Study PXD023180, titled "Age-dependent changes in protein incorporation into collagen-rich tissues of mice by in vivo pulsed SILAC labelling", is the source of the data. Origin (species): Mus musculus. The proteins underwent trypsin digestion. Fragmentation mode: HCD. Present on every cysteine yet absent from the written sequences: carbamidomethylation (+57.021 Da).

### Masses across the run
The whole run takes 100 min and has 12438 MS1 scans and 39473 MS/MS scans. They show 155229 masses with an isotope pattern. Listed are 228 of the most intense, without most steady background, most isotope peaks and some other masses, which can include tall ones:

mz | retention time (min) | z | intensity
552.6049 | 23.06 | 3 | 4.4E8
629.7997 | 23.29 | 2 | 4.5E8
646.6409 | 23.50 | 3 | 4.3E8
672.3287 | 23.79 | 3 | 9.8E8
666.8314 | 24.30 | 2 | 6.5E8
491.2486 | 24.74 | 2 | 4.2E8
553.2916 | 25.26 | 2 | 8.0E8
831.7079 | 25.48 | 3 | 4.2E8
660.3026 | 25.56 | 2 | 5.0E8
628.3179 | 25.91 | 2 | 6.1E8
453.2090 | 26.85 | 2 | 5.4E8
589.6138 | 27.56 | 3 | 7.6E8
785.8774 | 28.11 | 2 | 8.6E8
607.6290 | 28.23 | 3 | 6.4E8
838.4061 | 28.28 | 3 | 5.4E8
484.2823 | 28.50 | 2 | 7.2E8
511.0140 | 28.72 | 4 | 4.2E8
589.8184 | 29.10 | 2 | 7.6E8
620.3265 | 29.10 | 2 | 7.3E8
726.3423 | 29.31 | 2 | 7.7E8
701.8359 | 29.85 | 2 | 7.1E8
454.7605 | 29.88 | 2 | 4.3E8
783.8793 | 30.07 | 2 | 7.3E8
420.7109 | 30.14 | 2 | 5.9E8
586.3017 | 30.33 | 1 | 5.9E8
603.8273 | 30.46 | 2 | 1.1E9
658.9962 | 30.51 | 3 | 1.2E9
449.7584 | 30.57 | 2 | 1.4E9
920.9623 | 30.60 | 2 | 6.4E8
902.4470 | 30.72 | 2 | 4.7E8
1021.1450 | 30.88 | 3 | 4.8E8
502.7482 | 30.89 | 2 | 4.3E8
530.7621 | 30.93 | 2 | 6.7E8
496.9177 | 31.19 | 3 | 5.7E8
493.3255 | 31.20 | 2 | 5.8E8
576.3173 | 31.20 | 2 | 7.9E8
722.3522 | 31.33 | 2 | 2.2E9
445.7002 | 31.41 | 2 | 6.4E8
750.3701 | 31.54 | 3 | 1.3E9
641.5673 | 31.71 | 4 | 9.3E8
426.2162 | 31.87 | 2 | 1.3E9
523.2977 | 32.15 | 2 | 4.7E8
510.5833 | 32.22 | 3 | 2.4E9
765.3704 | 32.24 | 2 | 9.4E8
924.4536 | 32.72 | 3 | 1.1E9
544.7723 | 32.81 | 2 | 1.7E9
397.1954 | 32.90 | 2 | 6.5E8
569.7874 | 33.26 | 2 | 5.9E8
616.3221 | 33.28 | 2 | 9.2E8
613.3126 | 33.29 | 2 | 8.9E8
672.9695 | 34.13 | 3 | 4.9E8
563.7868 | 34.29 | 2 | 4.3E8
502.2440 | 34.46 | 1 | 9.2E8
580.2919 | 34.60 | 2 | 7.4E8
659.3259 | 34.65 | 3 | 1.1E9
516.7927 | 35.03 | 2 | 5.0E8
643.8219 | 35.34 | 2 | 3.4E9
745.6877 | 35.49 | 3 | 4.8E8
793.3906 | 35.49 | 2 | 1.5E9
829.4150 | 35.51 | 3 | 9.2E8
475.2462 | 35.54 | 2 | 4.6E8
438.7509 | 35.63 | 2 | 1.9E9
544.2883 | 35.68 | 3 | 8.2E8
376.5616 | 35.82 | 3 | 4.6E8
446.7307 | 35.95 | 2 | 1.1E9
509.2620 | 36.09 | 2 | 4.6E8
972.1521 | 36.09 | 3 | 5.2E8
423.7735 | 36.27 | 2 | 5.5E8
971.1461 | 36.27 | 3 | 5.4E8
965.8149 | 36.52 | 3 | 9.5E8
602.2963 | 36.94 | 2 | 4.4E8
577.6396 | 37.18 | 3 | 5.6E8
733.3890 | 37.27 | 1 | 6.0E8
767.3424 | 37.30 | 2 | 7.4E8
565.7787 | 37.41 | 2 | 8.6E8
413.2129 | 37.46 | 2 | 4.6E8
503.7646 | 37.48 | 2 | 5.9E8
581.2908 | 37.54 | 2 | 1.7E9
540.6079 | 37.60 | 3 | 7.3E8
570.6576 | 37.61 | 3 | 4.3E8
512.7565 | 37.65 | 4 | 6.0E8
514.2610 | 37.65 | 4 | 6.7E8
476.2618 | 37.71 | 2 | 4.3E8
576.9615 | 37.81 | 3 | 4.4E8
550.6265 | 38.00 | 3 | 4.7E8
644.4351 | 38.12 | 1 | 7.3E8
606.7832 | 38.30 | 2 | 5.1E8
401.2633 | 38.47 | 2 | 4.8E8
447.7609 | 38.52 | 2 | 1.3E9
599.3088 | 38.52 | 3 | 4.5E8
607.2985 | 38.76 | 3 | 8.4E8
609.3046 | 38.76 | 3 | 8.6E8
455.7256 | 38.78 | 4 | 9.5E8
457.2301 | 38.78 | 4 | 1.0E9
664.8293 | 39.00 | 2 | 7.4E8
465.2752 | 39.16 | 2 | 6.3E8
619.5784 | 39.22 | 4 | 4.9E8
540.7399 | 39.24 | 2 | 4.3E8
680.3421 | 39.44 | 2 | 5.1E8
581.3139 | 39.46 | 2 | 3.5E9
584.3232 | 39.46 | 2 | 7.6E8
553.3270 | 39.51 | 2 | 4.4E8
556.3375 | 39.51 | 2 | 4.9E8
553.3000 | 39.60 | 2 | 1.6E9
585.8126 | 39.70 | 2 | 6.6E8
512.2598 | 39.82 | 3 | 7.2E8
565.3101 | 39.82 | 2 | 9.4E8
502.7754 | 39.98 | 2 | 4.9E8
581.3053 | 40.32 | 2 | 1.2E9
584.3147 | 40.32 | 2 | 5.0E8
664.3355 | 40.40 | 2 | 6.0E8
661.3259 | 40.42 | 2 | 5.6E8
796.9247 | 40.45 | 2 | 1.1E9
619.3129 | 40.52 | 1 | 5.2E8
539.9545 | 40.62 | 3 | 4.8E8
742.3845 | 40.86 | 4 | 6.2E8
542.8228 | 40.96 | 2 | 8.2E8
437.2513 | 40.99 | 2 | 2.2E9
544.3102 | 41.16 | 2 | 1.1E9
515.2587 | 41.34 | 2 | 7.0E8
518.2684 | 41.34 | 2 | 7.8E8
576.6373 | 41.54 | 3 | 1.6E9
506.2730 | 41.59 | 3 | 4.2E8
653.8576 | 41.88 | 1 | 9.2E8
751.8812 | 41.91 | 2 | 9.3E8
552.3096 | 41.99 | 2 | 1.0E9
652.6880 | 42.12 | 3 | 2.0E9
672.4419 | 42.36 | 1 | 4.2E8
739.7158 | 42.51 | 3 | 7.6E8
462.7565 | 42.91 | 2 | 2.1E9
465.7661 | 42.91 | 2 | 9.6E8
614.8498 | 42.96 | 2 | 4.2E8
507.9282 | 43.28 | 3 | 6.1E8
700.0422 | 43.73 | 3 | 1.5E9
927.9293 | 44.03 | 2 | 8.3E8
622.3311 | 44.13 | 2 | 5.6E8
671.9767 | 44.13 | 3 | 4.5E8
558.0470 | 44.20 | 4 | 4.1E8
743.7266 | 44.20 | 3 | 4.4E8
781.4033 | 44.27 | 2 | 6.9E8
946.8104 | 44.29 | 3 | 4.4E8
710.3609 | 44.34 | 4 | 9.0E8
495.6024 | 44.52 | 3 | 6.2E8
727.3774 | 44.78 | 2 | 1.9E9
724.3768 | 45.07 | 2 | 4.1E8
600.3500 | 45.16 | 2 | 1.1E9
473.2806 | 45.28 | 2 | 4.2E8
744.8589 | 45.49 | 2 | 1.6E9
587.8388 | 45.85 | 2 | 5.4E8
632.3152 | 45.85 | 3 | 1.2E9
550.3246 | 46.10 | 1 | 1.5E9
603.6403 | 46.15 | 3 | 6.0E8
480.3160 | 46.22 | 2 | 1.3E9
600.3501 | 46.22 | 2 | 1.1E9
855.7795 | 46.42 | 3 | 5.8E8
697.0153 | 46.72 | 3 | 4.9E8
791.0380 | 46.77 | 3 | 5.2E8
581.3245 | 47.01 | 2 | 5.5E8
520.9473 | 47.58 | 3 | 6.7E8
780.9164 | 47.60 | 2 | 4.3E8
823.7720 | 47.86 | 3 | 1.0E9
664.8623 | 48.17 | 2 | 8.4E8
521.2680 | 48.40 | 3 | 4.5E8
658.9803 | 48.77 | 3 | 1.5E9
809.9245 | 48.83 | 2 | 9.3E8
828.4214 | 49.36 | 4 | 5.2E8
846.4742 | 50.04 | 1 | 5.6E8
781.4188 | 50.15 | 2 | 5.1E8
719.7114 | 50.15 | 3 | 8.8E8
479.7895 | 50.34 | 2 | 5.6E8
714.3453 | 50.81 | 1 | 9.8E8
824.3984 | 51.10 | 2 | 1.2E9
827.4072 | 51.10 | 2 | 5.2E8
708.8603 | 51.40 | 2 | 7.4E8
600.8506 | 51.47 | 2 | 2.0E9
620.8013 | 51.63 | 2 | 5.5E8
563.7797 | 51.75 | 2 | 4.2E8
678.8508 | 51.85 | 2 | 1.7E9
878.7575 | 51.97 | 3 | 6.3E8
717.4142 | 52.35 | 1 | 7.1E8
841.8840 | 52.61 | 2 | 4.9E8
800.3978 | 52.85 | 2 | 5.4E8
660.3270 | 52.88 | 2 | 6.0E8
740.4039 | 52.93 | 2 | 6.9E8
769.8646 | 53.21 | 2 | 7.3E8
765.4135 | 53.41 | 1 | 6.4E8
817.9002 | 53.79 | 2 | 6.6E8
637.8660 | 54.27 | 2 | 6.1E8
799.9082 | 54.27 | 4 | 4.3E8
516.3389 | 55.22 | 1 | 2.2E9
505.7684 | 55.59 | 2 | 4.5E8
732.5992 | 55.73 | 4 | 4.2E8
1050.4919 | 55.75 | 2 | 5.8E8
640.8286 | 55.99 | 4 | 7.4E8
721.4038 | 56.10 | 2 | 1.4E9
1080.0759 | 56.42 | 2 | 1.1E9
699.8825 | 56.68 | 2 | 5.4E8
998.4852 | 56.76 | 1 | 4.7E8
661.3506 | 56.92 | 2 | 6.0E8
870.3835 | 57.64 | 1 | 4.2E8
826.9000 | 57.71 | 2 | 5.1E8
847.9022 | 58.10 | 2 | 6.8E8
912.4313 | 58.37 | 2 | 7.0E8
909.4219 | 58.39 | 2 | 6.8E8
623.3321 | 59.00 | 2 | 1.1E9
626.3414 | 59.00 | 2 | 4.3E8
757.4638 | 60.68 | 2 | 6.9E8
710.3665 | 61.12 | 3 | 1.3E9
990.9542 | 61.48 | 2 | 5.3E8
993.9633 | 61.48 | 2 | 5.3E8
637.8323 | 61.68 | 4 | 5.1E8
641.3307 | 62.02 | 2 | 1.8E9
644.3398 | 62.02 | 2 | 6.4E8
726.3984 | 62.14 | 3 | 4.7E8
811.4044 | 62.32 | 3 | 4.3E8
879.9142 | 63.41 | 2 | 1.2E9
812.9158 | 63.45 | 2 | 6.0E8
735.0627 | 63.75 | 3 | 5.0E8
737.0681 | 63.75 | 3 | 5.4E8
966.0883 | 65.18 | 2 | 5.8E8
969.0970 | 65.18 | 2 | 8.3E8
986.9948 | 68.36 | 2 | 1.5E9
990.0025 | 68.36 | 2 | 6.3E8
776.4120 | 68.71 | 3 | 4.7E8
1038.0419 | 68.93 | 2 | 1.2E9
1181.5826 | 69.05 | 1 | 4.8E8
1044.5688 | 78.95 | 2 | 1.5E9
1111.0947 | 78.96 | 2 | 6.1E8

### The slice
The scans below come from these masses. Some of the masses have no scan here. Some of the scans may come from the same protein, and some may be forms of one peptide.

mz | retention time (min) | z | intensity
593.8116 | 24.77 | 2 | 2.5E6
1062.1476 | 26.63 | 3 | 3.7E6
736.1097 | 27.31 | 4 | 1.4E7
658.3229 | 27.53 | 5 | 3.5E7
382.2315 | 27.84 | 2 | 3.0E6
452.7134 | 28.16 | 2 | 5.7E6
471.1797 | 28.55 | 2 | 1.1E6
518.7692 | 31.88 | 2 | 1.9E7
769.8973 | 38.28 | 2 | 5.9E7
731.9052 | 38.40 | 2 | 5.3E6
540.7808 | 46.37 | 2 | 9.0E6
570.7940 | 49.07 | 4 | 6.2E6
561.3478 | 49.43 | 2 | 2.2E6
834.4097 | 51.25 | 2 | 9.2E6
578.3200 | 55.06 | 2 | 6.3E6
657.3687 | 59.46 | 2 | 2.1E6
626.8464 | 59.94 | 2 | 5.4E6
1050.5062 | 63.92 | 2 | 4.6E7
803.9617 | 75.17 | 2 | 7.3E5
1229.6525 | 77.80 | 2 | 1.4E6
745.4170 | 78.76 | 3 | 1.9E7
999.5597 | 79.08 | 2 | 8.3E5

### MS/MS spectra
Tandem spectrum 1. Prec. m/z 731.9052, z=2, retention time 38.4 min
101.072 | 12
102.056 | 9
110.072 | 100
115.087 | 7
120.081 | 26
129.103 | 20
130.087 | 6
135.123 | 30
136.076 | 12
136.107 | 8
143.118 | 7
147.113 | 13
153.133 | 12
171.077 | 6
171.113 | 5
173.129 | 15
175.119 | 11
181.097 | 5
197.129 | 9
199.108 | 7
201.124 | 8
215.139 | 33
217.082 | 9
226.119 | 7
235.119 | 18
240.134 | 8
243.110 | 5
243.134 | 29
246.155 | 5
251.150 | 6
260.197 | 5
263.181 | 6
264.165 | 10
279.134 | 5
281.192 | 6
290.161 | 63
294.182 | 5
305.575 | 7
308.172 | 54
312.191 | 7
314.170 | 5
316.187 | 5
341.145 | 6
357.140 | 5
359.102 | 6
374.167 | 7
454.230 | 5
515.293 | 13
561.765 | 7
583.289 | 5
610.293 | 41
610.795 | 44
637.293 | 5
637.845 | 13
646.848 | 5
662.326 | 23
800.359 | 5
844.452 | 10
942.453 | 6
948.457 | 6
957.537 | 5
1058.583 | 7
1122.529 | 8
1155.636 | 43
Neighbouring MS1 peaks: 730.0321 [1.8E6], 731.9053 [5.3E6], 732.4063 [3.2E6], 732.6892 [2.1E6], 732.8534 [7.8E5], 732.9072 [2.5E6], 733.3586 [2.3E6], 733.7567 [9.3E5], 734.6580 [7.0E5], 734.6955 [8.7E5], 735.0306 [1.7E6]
Peak labels:
imm(Q) 101.072
imm(E) 102.056
imm(H) 110.072
imm(F) 120.081
y1-H2O 135.123
y1-NH3 136.107
a2 143.118
y1 153.133
b2 171.113
IS-CO internal 173.129
PT-H2O internal 181.097
TI-H2O internal 197.129
PT internal 199.108
IS internal 201.124
TI internal 215.139
SE internal 217.082
HP internal 235.119
IH internal 251.150
y2-H2O 263.181
y2-NH3 264.165
y2 281.192
b3-H2O 290.161
PTI-H2O internal 294.182
b3 308.172
PTI internal 312.191
y4 515.293
y11-H2O++ 637.845
y11++ 646.848
y7 844.452
y8 957.537
y9 1058.583
y10 1155.636
Sequence: GIHPTIISESFQK[+6.0201] (prob. 99%)

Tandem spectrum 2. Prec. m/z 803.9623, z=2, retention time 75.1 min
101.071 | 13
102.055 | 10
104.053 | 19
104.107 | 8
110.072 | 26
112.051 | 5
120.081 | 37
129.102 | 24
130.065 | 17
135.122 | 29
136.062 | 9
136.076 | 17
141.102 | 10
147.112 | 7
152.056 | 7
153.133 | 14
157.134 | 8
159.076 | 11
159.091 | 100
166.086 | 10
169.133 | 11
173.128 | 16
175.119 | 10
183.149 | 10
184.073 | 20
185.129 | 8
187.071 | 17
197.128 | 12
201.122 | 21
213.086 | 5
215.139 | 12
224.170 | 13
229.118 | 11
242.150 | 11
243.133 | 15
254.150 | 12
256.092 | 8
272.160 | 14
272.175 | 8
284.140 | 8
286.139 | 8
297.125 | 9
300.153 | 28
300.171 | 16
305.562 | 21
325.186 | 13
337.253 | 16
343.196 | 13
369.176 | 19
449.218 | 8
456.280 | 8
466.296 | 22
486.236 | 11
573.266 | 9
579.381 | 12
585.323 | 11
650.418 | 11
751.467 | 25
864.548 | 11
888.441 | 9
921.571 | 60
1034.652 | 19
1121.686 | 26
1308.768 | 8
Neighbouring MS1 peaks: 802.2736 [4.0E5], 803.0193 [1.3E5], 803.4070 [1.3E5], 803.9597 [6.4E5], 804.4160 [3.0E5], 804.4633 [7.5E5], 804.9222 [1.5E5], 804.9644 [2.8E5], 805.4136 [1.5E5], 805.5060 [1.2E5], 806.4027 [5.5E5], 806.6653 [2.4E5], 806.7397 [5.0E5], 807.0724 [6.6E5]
Peak labels:
imm(E) 102.055
y1-H2O 135.122
y1 153.133
AI-CO internal 157.134
a2 159.076
imm(W) 159.091
SL-CO internal 173.128
AI internal 185.129
b2 187.071
IT-H2O internal 197.128
SL internal 201.122
IT internal 215.139
y2 224.170
DI internal 229.118
IE internal 243.133
a3 272.160
IW-CO internal 272.175
b3 300.153
IW internal 300.171
y3 337.253
GITA internal 343.196
y4 466.296
b4 486.236
b5 573.266
y5 579.381
y6 650.418
y7 751.467
y8 864.548
y9 921.571
y10 1034.652
y11 1121.686
Sequence: ADIWSLGITAIELAK[+6.0201] (prob. 99%)

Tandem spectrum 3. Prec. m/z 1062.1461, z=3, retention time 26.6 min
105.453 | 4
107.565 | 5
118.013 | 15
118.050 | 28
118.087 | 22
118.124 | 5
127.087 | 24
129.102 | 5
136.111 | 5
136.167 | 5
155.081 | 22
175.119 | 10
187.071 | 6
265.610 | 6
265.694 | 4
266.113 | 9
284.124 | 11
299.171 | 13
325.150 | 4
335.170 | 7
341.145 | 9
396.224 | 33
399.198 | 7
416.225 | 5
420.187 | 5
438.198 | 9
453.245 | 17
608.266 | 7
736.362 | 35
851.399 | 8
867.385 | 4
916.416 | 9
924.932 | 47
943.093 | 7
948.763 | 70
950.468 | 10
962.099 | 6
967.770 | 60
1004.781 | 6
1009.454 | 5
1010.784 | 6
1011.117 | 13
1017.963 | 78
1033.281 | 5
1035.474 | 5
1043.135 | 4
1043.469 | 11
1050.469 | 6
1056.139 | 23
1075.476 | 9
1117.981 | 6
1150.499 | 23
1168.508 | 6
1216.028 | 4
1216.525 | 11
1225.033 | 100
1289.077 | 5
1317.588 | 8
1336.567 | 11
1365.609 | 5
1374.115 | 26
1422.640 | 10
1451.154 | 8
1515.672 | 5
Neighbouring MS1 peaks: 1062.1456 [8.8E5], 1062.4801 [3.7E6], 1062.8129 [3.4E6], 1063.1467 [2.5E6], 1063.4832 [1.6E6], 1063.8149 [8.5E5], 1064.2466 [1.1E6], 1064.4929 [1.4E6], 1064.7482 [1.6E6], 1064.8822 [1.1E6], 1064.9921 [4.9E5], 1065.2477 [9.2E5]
Peak labels:
a2 127.087
b2 155.081
y1 175.119
EG internal 187.071
b3-H2O 266.113
b3 284.124
P[+15.9949]GK internal 299.171
GPP[+15.9949]G internal 325.150
b4 341.145
PP[+15.9949]GK internal 396.224
y4-NH3 399.198
y4 416.225
b5-H2O 420.187
b5 438.198
b7 608.266
b8 736.362
y9 851.399
y19-NH3++ 916.416
y19++ 924.932
y10 950.468
y30+++ 967.770
y21-NH3++ 1009.454
y31+++ 1010.784
y31+++ iso1 1011.117
y21++ 1017.963
b11 1035.474
y32+++ 1043.135
y32+++ iso1 1043.469
precursor-H2O+++ 1056.139
y22++ 1075.476
b23++ 1117.981
b12 1150.499
y24++ 1168.508
y25-H2O++ 1216.028
y25-NH3++ 1216.525
y25++ 1225.033
y26++ 1289.077
y27++ 1317.588
b14 1336.567
y28-NH3++ 1365.609
y28++ 1374.115
y29++ 1422.640
y30++ 1451.154
y31++ 1515.672
Sequence: GPEGPP[+15.9949]GKP[+15.9949]GEDGEP[+15.9949]GRNGNTGEVGFSGSP[+15.9949]GAR (prob. 40%)

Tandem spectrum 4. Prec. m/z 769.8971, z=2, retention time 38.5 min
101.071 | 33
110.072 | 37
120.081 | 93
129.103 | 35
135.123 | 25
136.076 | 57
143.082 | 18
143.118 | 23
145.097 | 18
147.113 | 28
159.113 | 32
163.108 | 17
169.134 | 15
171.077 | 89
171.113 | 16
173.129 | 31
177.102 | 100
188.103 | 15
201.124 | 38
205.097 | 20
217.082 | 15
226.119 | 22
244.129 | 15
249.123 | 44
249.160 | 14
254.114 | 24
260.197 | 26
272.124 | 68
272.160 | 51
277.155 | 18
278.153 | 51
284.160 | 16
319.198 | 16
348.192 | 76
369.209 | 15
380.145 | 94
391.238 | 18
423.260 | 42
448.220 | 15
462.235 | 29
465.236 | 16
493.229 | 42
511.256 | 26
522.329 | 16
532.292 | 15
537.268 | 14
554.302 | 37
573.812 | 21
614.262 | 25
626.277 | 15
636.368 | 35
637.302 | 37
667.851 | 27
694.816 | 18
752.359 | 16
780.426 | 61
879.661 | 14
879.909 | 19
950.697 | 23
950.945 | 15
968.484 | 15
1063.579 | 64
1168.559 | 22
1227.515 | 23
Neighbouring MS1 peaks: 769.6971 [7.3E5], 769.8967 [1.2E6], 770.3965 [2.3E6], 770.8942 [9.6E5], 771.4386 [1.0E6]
Peak labels:
y1-H2O 135.123
a2 173.129
b2 201.124
b3 272.160
y3 369.209
y6 636.368
y9 968.484
y11 1168.559
Sequence: SIAVAETACPGITDK[+6.0201] (prob. 75%)

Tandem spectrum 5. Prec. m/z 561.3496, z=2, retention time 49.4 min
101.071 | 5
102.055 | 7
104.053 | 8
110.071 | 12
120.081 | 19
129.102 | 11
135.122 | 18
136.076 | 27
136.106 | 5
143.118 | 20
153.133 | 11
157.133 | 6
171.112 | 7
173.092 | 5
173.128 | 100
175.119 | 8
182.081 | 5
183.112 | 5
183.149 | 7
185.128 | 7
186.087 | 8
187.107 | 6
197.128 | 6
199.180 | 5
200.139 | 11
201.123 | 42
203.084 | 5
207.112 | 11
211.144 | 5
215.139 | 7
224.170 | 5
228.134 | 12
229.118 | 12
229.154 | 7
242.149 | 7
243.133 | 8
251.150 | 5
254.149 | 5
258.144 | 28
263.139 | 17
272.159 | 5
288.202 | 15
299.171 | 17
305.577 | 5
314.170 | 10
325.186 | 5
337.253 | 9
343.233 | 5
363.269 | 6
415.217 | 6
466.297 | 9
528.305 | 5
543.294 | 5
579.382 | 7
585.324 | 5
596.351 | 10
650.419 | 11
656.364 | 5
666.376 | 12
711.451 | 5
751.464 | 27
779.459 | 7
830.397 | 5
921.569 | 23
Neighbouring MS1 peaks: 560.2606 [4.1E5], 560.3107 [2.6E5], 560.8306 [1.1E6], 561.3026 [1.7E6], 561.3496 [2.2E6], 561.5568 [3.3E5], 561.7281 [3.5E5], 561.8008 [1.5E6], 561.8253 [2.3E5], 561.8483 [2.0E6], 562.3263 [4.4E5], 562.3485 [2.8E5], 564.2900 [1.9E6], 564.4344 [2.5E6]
Relative to scan 2, this peptide measures about 485.23 Da lighter. Recurring here: that scan's y1, y2, y3, y4, y5, y6, y7 and y9.
Peak labels:
imm(E) 102.055
y1-H2O 135.122
y1-NH3 136.106
y1 153.133
a2 173.128
b2-H2O 183.112
b2 201.123
y2 224.170
GIT-H2O internal 254.149
b3 258.144
GIT internal 272.159
AIE internal 314.170
y3 337.253
TAIE internal 415.217
y4 466.297
y5 579.382
y6 650.419
y7 751.464
y9 921.569
Sequence: SLGITAIELAK[+6.0201] (prob. 99%)

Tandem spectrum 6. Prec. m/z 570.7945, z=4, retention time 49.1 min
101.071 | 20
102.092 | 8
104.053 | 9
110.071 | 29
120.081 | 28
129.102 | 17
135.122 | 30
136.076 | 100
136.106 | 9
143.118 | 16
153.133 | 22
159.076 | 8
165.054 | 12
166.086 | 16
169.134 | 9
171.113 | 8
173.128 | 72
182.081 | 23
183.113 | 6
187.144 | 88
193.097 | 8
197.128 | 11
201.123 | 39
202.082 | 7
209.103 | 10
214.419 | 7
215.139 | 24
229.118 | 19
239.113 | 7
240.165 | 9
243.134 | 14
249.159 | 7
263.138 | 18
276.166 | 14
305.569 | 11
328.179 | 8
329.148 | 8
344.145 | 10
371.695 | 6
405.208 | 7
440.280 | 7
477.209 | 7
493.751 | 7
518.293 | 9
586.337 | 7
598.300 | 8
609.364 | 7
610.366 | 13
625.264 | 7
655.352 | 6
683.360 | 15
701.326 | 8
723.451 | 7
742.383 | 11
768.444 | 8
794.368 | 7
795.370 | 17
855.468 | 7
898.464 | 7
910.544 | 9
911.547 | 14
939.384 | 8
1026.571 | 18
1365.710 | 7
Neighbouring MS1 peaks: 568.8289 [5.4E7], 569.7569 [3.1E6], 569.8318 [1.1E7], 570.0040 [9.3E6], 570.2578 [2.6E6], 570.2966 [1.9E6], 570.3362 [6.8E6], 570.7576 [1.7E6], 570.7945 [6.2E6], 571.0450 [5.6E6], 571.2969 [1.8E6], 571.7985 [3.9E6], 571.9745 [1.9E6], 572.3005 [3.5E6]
Peak labels:
imm(H) 110.071
imm(Y) 136.076
a2 187.144
b2-H2O 197.128
b2 215.139
y2 276.166
y5++ 328.179
y6++ 371.695
y3 405.208
y4 518.293
y5 655.352
y13++ 683.360
y6 742.383
y7 855.468
y13 1365.710
Sequence: TLYDIAHTPGVAADLSHIETR (prob. 90%)

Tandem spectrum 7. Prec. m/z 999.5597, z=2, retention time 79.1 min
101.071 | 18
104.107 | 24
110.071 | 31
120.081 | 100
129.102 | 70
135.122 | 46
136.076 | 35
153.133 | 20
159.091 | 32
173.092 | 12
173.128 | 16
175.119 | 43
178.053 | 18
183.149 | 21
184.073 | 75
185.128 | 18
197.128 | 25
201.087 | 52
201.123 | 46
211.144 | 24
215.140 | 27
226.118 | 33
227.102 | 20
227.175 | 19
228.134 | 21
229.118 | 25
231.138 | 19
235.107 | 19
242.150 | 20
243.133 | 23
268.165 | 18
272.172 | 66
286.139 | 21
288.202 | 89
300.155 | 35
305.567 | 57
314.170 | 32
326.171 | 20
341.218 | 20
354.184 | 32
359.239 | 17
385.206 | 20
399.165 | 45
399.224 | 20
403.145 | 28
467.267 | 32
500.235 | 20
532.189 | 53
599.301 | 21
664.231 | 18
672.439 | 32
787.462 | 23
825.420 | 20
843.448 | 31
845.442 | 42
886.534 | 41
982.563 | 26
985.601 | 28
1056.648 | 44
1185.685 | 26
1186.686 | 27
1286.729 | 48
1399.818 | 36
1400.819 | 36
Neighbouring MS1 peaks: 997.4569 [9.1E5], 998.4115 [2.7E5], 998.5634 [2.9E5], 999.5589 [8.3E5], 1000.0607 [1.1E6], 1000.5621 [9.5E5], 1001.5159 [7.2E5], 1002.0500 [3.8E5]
Peak labels:
a2 173.092
y1 175.119
b2 201.087
ADV internal 286.139
y2 288.202
LAD internal 300.155
b3 314.170
y3 359.239
b4 385.206
LADV internal 399.224
b5 500.235
b6 599.301
y6 672.439
y7 787.462
y8 886.534
y9 985.601
y10 1056.648
y11 1185.685
y11 iso1 1186.686
y12 1286.729
y13 1399.818
y13 iso1 1400.819
Sequence: AELADVLTEAVVDSILAIR (prob. 99%)

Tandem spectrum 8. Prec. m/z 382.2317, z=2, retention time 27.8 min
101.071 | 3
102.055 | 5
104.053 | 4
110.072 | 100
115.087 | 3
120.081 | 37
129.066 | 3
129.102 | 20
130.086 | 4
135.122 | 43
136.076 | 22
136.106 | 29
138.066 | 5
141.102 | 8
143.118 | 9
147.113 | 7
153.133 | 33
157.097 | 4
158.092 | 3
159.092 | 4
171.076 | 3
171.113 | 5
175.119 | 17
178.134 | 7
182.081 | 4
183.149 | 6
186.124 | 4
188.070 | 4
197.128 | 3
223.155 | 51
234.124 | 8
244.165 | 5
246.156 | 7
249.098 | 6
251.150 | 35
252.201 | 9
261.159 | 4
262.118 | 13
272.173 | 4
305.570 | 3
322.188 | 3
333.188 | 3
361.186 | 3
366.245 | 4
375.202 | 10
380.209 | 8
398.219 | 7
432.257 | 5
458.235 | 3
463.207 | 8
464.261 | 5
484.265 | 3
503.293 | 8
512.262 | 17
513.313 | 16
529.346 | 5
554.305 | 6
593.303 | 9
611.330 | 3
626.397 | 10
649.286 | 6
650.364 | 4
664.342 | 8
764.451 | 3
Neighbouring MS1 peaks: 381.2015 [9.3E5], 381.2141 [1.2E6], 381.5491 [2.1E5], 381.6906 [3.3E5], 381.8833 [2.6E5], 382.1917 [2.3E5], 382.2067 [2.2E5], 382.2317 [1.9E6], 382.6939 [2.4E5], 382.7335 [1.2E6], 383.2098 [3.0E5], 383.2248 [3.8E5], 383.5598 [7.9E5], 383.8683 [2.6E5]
Peak labels:
imm(H) 110.072
imm(F) 120.081
GV-CO internal 129.102
y1-H2O 135.122
y1-NH3 136.106
y1 153.133
GV internal 157.097
a2 223.155
b2 251.150
GVGF internal 361.186
b5 464.261
y5 513.313
b6 611.330
Sequence: IHGVGFK[+6.0201] (prob. 70%)

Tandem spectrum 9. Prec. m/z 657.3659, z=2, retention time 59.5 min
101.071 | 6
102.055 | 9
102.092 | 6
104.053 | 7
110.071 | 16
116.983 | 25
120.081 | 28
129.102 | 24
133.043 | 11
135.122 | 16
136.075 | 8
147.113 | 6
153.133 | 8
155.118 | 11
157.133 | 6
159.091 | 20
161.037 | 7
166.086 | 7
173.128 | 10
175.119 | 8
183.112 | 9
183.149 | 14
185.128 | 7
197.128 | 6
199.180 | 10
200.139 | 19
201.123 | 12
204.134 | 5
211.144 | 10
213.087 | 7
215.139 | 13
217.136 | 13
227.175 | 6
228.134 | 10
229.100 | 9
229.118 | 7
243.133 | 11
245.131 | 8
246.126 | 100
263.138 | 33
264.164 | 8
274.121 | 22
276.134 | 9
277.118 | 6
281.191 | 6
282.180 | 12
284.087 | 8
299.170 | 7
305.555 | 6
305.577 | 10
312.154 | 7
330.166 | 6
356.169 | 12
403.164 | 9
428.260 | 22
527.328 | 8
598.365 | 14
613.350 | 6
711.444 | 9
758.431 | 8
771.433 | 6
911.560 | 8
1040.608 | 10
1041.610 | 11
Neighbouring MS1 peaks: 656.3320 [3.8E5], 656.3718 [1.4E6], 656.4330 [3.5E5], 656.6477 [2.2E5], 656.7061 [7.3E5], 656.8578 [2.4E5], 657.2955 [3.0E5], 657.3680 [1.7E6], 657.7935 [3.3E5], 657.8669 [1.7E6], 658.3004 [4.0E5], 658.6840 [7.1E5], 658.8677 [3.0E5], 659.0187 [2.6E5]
Peak labels:
imm(Q) 101.071
imm(E) 102.055
imm(F) 120.081
a1 133.043
y1-H2O 135.122
y1 153.133
a2 246.126
y2-NH3 264.164
b2 274.121
y2 281.191
IES-H2O internal 312.154
IES internal 330.166
b3 403.164
y3 428.260
y4 527.328
y5 598.365
y6 711.444
y8 911.560
y9 1040.608
y9 iso1 1041.610
Sequence: CIESLIAVFQK[+6.0201] (prob. 99%)

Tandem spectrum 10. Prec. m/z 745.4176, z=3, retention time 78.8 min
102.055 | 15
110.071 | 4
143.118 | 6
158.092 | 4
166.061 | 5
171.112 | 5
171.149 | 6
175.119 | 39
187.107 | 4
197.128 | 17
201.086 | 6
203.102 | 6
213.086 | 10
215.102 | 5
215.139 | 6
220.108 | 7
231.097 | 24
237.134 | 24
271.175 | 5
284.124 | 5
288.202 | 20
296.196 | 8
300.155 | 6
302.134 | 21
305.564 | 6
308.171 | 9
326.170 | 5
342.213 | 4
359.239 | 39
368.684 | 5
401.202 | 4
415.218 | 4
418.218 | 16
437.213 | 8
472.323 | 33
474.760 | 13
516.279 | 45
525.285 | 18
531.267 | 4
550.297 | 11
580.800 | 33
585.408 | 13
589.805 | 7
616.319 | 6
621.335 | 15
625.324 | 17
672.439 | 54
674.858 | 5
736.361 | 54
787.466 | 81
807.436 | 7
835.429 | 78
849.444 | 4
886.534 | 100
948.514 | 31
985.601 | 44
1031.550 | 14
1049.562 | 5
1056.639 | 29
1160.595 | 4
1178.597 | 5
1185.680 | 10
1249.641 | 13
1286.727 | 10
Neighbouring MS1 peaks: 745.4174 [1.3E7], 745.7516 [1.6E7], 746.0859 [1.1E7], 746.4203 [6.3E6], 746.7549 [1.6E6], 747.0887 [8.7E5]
Against scan 7, this peptide measures about 236.13 Da heavier. Shared peaks include that scan's y3, y6, y7, y8, y9, y10, y11 and y12. Shifted by that mass: that scan's b2 to 437.213 (b4 here), b3 to 550.297 (b5 here), b4 to 621.335 (b6 here), b5 to 736.361 (b7 here), b6 to 835.429 (b8 here).
Peak labels:
imm(E) 102.055
imm(H) 110.071
AV-CO internal 143.118
y1-NH3 158.092
AV internal 171.112
y1 175.119
DV-CO internal 187.107
LT-H2O internal 197.128
AE internal 201.086
TE-CO internal 203.102
TE-H2O internal 213.086
DV internal 215.102
LT internal 215.139
TE internal 231.097
b2 237.134
y2-NH3 271.175
TEA-H2O internal 284.124
y2 288.202
LAD internal 300.155
TEA internal 302.134
b3 308.171
y3-NH3 342.213
y3 359.239
b7++ 368.684
TEAV internal 401.202
LTEA internal 415.218
b8++ 418.218
b4 437.213
y4 472.323
b9++ 474.760
b10-H2O++ 516.279
b10++ 525.285
b5 550.297
b11-H2O++ 580.800
y5 585.408
b11++ 589.805
b12-H2O++ 616.319
b6 621.335
b12++ 625.324
y6 672.439
b13++ 674.858
b7 736.361
y7 787.466
a8 807.436
b8 835.429
y8 886.534
b9 948.514
y9 985.601
b10-H2O 1031.550
b10 1049.562
y10 1056.639
b11-H2O 1160.595
b11 1178.597
y11 1185.680
b12 1249.641
y12 1286.727
Sequence: VHAELADVLTEAVVDSILAIR (prob. 99%)

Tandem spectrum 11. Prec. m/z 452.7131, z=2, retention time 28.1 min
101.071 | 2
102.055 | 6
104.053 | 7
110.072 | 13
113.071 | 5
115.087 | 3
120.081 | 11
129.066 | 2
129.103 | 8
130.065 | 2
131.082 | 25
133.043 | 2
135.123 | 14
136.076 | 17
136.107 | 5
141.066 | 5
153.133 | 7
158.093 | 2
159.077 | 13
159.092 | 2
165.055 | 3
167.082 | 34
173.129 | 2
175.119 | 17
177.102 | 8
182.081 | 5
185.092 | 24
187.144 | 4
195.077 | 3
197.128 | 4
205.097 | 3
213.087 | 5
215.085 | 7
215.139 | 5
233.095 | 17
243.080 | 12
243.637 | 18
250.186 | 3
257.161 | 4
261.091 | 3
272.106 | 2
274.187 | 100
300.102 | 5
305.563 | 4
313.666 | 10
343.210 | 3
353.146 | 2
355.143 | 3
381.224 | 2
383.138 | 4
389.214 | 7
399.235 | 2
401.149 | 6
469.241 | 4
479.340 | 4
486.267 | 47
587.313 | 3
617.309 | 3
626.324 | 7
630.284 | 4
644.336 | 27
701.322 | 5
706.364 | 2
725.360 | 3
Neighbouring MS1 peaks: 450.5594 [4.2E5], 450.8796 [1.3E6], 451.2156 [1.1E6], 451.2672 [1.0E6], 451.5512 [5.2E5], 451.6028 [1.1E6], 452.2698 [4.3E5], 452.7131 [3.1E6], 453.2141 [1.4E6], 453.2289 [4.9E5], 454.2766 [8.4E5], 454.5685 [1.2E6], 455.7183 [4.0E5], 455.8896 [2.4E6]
Peak labels:
a1 102.055
imm(M) 104.053
GT-CO internal 131.082
GT-H2O internal 141.066
y1-NH3 158.093
GT internal 159.077
y1 175.119
PD-CO internal 185.092
PD internal 213.087
a2 233.095
b2-H2O 243.080
y4++ 243.637
y2-NH3 257.161
b2 261.091
y2 274.187
b3-H2O 300.102
y6-H2O++ 313.666
y3 389.214
b4-H2O 401.149
y4-NH3 469.241
y4 486.267
y5 587.313
y6-H2O 626.324
y6 644.336
Sequence: EMGTPDVR (prob. 99%)

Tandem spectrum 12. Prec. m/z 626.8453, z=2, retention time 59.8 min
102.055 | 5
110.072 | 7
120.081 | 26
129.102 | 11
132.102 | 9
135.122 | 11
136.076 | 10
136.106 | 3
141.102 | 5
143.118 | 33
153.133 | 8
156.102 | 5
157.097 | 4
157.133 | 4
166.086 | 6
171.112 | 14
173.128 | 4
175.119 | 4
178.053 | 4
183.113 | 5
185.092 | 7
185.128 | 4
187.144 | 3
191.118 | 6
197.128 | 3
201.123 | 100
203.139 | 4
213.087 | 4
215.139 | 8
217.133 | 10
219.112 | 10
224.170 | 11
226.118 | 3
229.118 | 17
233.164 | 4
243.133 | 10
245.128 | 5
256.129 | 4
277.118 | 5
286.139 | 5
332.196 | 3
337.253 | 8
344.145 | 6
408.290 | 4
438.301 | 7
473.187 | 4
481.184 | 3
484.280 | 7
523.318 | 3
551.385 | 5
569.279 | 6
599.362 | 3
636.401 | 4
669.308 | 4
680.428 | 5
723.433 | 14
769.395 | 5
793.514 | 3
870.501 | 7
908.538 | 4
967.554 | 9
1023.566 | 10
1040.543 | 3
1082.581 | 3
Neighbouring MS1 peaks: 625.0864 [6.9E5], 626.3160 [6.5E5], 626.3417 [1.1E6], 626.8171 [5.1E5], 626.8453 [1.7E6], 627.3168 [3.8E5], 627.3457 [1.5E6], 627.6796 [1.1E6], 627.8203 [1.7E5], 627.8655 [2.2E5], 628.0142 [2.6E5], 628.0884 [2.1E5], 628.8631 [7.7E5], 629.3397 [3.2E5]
Peak labels:
imm(F) 120.081
y1-H2O 135.122
y1-NH3 136.106
a2 143.118
y1 153.133
b2 171.112
y2 224.170
b3 286.139
y3 337.253
y4 408.290
y9++ 484.280
y5 523.318
y6 636.401
y7 723.433
y8 870.501
y9 967.554
y10 1082.581
Sequence: GIDPFSLDALAK[+6.0201] (prob. 99%)

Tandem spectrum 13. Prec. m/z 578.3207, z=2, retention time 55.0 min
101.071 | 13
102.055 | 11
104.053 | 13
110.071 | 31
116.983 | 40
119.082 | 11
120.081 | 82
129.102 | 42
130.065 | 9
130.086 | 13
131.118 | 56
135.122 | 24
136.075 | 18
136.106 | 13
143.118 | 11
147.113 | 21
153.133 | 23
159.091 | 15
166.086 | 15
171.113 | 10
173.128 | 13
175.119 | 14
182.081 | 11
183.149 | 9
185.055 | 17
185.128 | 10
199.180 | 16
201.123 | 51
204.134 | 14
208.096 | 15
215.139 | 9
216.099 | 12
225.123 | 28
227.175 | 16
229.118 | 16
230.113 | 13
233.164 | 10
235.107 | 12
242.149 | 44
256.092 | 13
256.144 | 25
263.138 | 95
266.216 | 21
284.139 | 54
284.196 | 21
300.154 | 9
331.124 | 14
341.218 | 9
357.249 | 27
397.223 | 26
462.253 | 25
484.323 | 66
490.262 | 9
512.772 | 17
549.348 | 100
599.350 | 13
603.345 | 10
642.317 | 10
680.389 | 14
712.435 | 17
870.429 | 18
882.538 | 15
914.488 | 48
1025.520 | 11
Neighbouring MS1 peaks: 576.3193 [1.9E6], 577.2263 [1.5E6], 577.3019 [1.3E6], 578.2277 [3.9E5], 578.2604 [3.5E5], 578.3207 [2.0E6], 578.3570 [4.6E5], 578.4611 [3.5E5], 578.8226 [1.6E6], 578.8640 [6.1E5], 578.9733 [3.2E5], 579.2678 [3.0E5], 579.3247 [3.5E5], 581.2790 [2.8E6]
Peak labels:
imm(Q) 101.071
imm(M) 104.053
imm(F) 120.081
y1-H2O 135.122
y1-NH3 136.106
y1 153.133
imm(W) 159.091
b2-NH3 225.123
b2 242.149
y2 266.216
PWI internal 397.223
y8-H2O++ 512.772
y4 549.348
y5 680.389
y7 914.488
y8-NH3 1025.520
Sequence: IQSFMPWIK[+6.0201] (prob. 99%)

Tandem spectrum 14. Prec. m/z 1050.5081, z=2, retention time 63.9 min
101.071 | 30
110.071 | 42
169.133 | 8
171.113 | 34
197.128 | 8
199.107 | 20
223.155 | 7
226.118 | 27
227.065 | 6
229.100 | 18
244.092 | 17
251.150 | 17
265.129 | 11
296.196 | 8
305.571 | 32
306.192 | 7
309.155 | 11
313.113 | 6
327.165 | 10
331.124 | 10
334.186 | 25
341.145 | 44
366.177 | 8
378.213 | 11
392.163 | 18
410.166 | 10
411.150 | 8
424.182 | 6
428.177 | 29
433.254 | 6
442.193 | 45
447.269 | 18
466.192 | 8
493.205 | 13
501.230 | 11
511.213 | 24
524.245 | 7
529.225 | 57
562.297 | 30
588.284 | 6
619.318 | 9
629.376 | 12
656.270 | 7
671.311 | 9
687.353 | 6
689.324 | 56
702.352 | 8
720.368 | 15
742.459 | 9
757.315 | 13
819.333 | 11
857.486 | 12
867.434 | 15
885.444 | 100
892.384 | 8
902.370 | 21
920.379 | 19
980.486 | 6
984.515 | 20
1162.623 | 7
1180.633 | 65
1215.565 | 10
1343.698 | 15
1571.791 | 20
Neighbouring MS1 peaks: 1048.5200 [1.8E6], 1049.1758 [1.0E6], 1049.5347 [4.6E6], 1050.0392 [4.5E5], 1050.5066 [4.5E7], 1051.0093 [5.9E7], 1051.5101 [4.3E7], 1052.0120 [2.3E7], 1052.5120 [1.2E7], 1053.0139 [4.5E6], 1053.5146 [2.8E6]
Peak labels:
imm(Q) 101.071
imm(H) 110.071
PV-CO internal 169.133
a2 171.113
PV internal 197.128
b2 199.107
HL-CO internal 223.155
PQ internal 226.118
PM internal 229.100
QD internal 244.092
HL internal 251.150
PVV internal 296.196
b3-H2O 309.155
QDS-H2O internal 313.113
b3 327.165
QDS internal 331.124
PVH internal 334.186
PQD internal 341.145
HLD internal 366.177
PMY internal 392.163
b4-H2O 424.182
PQDS internal 428.177
VPVH internal 433.254
b4 442.193
PVHL internal 447.269
a5 501.230
b5-H2O 511.213
b5 529.225
PVHLD internal 562.297
PMYPV internal 588.284
PVHLDG internal 619.318
PVVPVH internal 629.376
PQDSPM internal 656.270
y6-H2O 671.311
PMYPVV internal 687.353
y6 689.324
b7 757.315
y8-H2O 867.434
y8 885.444
a8 892.384
b8-H2O 902.370
b8 920.379
y9 984.515
y11-H2O 1162.623
y11 1180.633
b11 1215.565
y12 1343.698
y14 1571.791
Sequence: TPQDSPMYPVVPVHLDGTF (prob. 99%)

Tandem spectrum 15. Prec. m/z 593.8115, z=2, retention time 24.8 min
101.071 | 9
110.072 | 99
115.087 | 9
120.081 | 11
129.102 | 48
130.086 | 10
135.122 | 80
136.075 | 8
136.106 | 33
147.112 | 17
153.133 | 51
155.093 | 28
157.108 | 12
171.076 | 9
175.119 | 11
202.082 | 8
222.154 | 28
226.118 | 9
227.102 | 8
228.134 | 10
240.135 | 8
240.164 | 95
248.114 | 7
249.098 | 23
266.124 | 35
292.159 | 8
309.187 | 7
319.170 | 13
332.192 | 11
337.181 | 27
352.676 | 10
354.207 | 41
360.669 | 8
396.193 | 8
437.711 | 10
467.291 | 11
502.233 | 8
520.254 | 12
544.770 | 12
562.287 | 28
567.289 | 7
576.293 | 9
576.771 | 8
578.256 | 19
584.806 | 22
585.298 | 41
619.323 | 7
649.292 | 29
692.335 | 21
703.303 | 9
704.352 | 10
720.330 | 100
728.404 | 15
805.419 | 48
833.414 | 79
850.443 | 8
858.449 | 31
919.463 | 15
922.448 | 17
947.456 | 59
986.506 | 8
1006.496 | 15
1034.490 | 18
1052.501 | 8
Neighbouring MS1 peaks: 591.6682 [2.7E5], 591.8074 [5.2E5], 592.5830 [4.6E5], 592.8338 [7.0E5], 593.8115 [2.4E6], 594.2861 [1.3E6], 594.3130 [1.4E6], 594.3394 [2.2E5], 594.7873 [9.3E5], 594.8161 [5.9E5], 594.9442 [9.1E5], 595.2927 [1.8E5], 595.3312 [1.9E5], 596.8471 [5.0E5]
Peak labels:
imm(H) 110.072
imm(F) 120.081
y1-H2O 135.122
y1-NH3 136.106
y1 153.133
NS internal 202.082
y2-H2O 222.154
LN internal 228.134
y2 240.164
y3-NH3 337.181
y3 354.207
b6++ 360.669
y4 467.291
precursor-H2O++ 584.806
precursor-NH3++ 585.298
b5 649.292
a6 692.335
b6-NH3 703.303
b6 720.330
a7 805.419
b7 833.414
a8 919.463
b8 947.456
a9 1006.496
b9 1034.490
y9 1052.501
Sequence: K[+6.0201]FDHDALNSK[+6.0201] (prob. 90%)

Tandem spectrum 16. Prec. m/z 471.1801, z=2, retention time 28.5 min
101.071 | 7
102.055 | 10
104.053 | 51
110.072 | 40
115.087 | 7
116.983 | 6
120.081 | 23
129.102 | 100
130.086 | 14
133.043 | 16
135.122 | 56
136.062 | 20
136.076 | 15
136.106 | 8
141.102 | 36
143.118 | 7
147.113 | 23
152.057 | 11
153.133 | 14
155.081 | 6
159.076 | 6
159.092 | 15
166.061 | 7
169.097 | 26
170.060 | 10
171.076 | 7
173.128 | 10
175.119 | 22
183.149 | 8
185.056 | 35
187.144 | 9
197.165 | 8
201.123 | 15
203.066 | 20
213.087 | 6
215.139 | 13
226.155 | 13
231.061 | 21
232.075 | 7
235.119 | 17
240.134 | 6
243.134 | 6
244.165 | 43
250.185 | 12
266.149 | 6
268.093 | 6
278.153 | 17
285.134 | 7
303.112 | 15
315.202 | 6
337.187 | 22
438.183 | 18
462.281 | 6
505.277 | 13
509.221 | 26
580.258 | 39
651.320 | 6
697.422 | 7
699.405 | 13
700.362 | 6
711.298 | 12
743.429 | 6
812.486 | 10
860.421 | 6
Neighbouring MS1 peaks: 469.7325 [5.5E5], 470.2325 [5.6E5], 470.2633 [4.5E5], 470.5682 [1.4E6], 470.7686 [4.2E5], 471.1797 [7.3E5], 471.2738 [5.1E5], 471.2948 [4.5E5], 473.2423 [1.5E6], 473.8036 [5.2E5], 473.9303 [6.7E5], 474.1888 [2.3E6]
Peak labels:
imm(M) 104.053
y1-H2O 129.102
y1-NH3 130.086
imm(C(cam)) 133.043
y1 147.113
a2 203.066
b2 231.061
y2 278.153
AAC internal 303.112
y3 438.183
y4 509.221
y5 580.258
y6 711.298
Sequence: DDMAACMK (prob. 99%)

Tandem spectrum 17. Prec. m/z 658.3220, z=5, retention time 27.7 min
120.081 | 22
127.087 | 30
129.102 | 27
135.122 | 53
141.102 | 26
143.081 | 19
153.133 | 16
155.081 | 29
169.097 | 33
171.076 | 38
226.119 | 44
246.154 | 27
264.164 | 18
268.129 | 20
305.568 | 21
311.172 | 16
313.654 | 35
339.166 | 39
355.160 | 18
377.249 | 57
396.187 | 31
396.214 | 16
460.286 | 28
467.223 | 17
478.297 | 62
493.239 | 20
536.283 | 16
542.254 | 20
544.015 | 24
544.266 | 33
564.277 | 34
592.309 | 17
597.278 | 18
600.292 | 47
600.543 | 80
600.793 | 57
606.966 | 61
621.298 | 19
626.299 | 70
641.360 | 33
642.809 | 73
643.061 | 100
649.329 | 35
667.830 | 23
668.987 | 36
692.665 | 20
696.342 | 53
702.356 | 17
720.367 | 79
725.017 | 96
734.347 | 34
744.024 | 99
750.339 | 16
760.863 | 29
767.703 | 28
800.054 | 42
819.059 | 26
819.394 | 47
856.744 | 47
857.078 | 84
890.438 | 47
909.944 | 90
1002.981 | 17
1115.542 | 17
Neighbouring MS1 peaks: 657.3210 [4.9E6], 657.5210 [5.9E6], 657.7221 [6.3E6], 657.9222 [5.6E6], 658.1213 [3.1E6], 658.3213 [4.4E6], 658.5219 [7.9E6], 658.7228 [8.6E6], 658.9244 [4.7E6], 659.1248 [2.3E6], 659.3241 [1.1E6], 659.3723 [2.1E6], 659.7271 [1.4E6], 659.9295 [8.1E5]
Peak labels:
GP-CO internal 127.087
a2 129.102
PA-CO internal 141.102
P[+15.9949]G-CO internal 143.081
GP internal 155.081
PA internal 169.097
P[+15.9949]G internal 171.076
GPA internal 226.119
GPP[+15.9949] internal 268.129
y6++ 313.654
P[+15.9949]GPA internal 339.166
PAGE internal 355.160
P[+15.9949]GPAG internal 396.187
P[+15.9949]GPAGA internal 467.223
PP[+15.9949]GPAG internal 493.239
b7 592.309
y18+++ 606.966
y6 626.299
b8 649.329
y13++ 667.830
y20+++ 668.987
y21+++ 692.665
y14++ 696.342
b9-H2O 702.356
b9 720.367
y22+++ 725.017
y23+++ 744.024
y15++ 760.863
y24+++ 767.703
y25+++ 800.054
y26+++ 819.059
y26+++ iso1 819.394
y27+++ 856.744
y27+++ iso1 857.078
b11 890.438
y18++ 909.944
y20++ 1002.981
b14 1115.542
Sequence: VGPP[+15.9949]GPAGAP[+15.9949]GPAGPAGEP[+15.9949]GKEGP[+15.9949]PGLRGDP[+15.9949]GSHGR (prob. 20%) or VGP[+15.9949]PGPAGAP[+15.9949]GPAGPAGEP[+15.9949]GKEGPP[+15.9949]GLRGDP[+15.9949]GSHGR (prob. 20%)
The fragments leave the site open.

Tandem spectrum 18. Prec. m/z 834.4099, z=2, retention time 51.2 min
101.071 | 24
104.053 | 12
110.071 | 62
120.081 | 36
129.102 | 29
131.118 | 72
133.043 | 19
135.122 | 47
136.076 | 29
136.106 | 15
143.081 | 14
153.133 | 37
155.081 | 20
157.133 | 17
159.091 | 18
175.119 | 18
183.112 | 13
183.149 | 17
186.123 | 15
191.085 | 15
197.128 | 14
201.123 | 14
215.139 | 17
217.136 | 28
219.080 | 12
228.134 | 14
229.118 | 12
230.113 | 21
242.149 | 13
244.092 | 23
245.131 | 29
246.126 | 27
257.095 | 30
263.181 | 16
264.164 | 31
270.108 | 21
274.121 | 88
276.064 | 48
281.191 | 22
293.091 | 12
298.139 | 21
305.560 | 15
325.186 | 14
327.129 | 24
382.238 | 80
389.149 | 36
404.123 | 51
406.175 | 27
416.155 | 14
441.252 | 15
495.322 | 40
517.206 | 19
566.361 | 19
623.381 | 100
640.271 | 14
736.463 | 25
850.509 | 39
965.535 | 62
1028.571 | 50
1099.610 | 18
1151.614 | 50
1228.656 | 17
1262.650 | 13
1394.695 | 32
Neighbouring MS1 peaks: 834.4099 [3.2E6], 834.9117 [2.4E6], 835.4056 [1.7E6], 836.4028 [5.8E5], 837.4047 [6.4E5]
Peak labels:
imm(Q) 101.071
imm(C(cam)) 133.043
y1-H2O 135.122
y1-NH3 136.106
y1 153.133
imm(W) 159.091
LT-H2O internal 197.128
LT internal 215.139
NL internal 228.134
TQ internal 230.113
LGA internal 242.149
DQ internal 244.092
a2 246.126
y2-H2O 263.181
y2-NH3 264.164
b2 274.121
CD internal 276.064
y2 281.191
y3 382.238
b3 389.149
CDQ internal 404.123
WDN internal 416.155
y4 495.322
b4 517.206
y5 566.361
y6 623.381
y7 736.463
y8 850.509
y9 965.535
y10 1151.614
y11-NH3 1262.650
y12 1394.695
Sequence: ICDQWDNLGALTQK[+6.0201] (prob. 99%)

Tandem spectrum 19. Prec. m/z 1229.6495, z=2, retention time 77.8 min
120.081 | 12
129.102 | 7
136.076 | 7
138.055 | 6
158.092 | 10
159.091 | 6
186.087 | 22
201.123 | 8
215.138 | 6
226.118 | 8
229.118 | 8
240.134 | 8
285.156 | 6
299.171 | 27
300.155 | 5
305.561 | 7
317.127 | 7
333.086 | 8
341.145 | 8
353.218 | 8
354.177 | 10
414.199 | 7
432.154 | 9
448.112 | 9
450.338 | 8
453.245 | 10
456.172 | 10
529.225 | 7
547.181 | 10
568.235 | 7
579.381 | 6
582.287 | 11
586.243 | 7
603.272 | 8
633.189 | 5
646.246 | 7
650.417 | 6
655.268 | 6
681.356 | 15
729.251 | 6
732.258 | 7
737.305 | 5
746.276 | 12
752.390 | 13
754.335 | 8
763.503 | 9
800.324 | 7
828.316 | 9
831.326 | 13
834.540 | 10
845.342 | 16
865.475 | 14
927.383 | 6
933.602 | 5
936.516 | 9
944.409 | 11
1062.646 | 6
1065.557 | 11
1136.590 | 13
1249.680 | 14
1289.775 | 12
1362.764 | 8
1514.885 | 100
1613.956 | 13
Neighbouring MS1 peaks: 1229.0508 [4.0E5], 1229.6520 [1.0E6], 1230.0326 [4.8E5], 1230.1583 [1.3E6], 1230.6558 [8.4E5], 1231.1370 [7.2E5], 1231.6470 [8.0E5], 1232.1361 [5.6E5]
Peak labels:
a2 158.092
b2 186.087
ID-CO internal 201.123
PGA internal 226.118
ID internal 229.118
b3 299.171
AID internal 300.155
GCV internal 317.127
DGC internal 333.086
VVPG internal 353.218
PGAGA internal 354.177
b4 414.199
DGCV internal 432.154
DDGC internal 448.112
y4 450.338
PGAGAV internal 453.245
b5 529.225
b6-H2O 568.235
y5 579.381
b6 586.243
y6 650.417
b7-NH3 729.251
b7 746.276
y7 763.503
b8-NH3 828.316
y8 834.540
b8 845.342
b9-NH3 927.383
y9 933.602
b9 944.409
y10 1062.646
y13 1289.775
y16 1514.885
y17 1613.956
Sequence: NAIDDGCVVPGAGAVEVALAEALIK[+6.0201] (prob. 99%)

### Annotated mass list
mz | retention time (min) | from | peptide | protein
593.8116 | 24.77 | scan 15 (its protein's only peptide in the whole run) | K[+6.0201]FDHDALNSK[+6.0201] | Sos2 (rests on one peptide)
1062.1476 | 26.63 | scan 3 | GPEGPP[+15.9949]GKP[+15.9949]GEDGEP[+15.9949]GRNGNTGEVGFSGSP[+15.9949]GAR (only a guess) | Col5a2, if the peptide is right
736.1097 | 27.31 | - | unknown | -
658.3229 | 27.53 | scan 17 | VGPP[+15.9949]GPAGAP[+15.9949]GPAGPAGEP[+15.9949]GKEGP[+15.9949]PGLRGDP[+15.9949]GSHGR (only a guess) | Col5a2, if the peptide is right
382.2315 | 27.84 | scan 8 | IHGVGFK[+6.0201] (uncertain) | Rpl31, if the peptide is right
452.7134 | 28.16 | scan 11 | EMGTPDVR | Rpl31
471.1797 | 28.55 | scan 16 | DDMAACMK | Ywhaz
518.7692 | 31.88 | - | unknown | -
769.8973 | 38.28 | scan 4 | SIAVAETACPGITDK[+6.0201] (uncertain) | Stk26, if the peptide is right
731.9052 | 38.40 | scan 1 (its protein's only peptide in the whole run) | GIHPTIISESFQK[+6.0201] | Cct4 (rests on one peptide)
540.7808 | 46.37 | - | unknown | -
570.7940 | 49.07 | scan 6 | TLYDIAHTPGVAADLSHIETR | Mdh2
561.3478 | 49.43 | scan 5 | SLGITAIELAK[+6.0201] | Stk26 (or a close relative)
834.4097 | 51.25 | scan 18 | ICDQWDNLGALTQK[+6.0201] | Actn1
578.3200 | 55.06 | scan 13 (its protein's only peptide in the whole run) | IQSFMPWIK[+6.0201] | Ctsg (rests on one peptide)
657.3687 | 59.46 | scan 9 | CIESLIAVFQK[+6.0201] | S100a11
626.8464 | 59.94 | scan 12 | GIDPFSLDALAK[+6.0201] | Cct6a
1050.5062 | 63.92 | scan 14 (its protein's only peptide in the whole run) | TPQDSPMYPVVPVHLDGTF | Ear1 (or a close relative) (rests on one peptide)
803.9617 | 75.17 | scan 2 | ADIWSLGITAIELAK[+6.0201] | Stk26 (or a close relative)
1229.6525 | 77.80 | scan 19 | NAIDDGCVVPGAGAVEVALAEALIK[+6.0201] | Cct6a
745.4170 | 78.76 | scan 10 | VHAELADVLTEAVVDSILAIR | Cct6a
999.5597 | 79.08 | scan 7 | AELADVLTEAVVDSILAIR | Cct6a

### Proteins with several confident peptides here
- Scans 2 and 5: 2 peptides of Serine/threonine-protein kinase 26 (Stk26, Q99JT2). These scans cover residues 200-214 of its 416 residues. Each could also come from a close relative. Scan 4 may belong here too.
- Scans 7, 10, 12 and 19: 4 peptides of T-complex protein 1 subunit zeta (Cct6a, P80317). These scans cover residues 160-180, 296-307 and 400-424 of its 531 residues.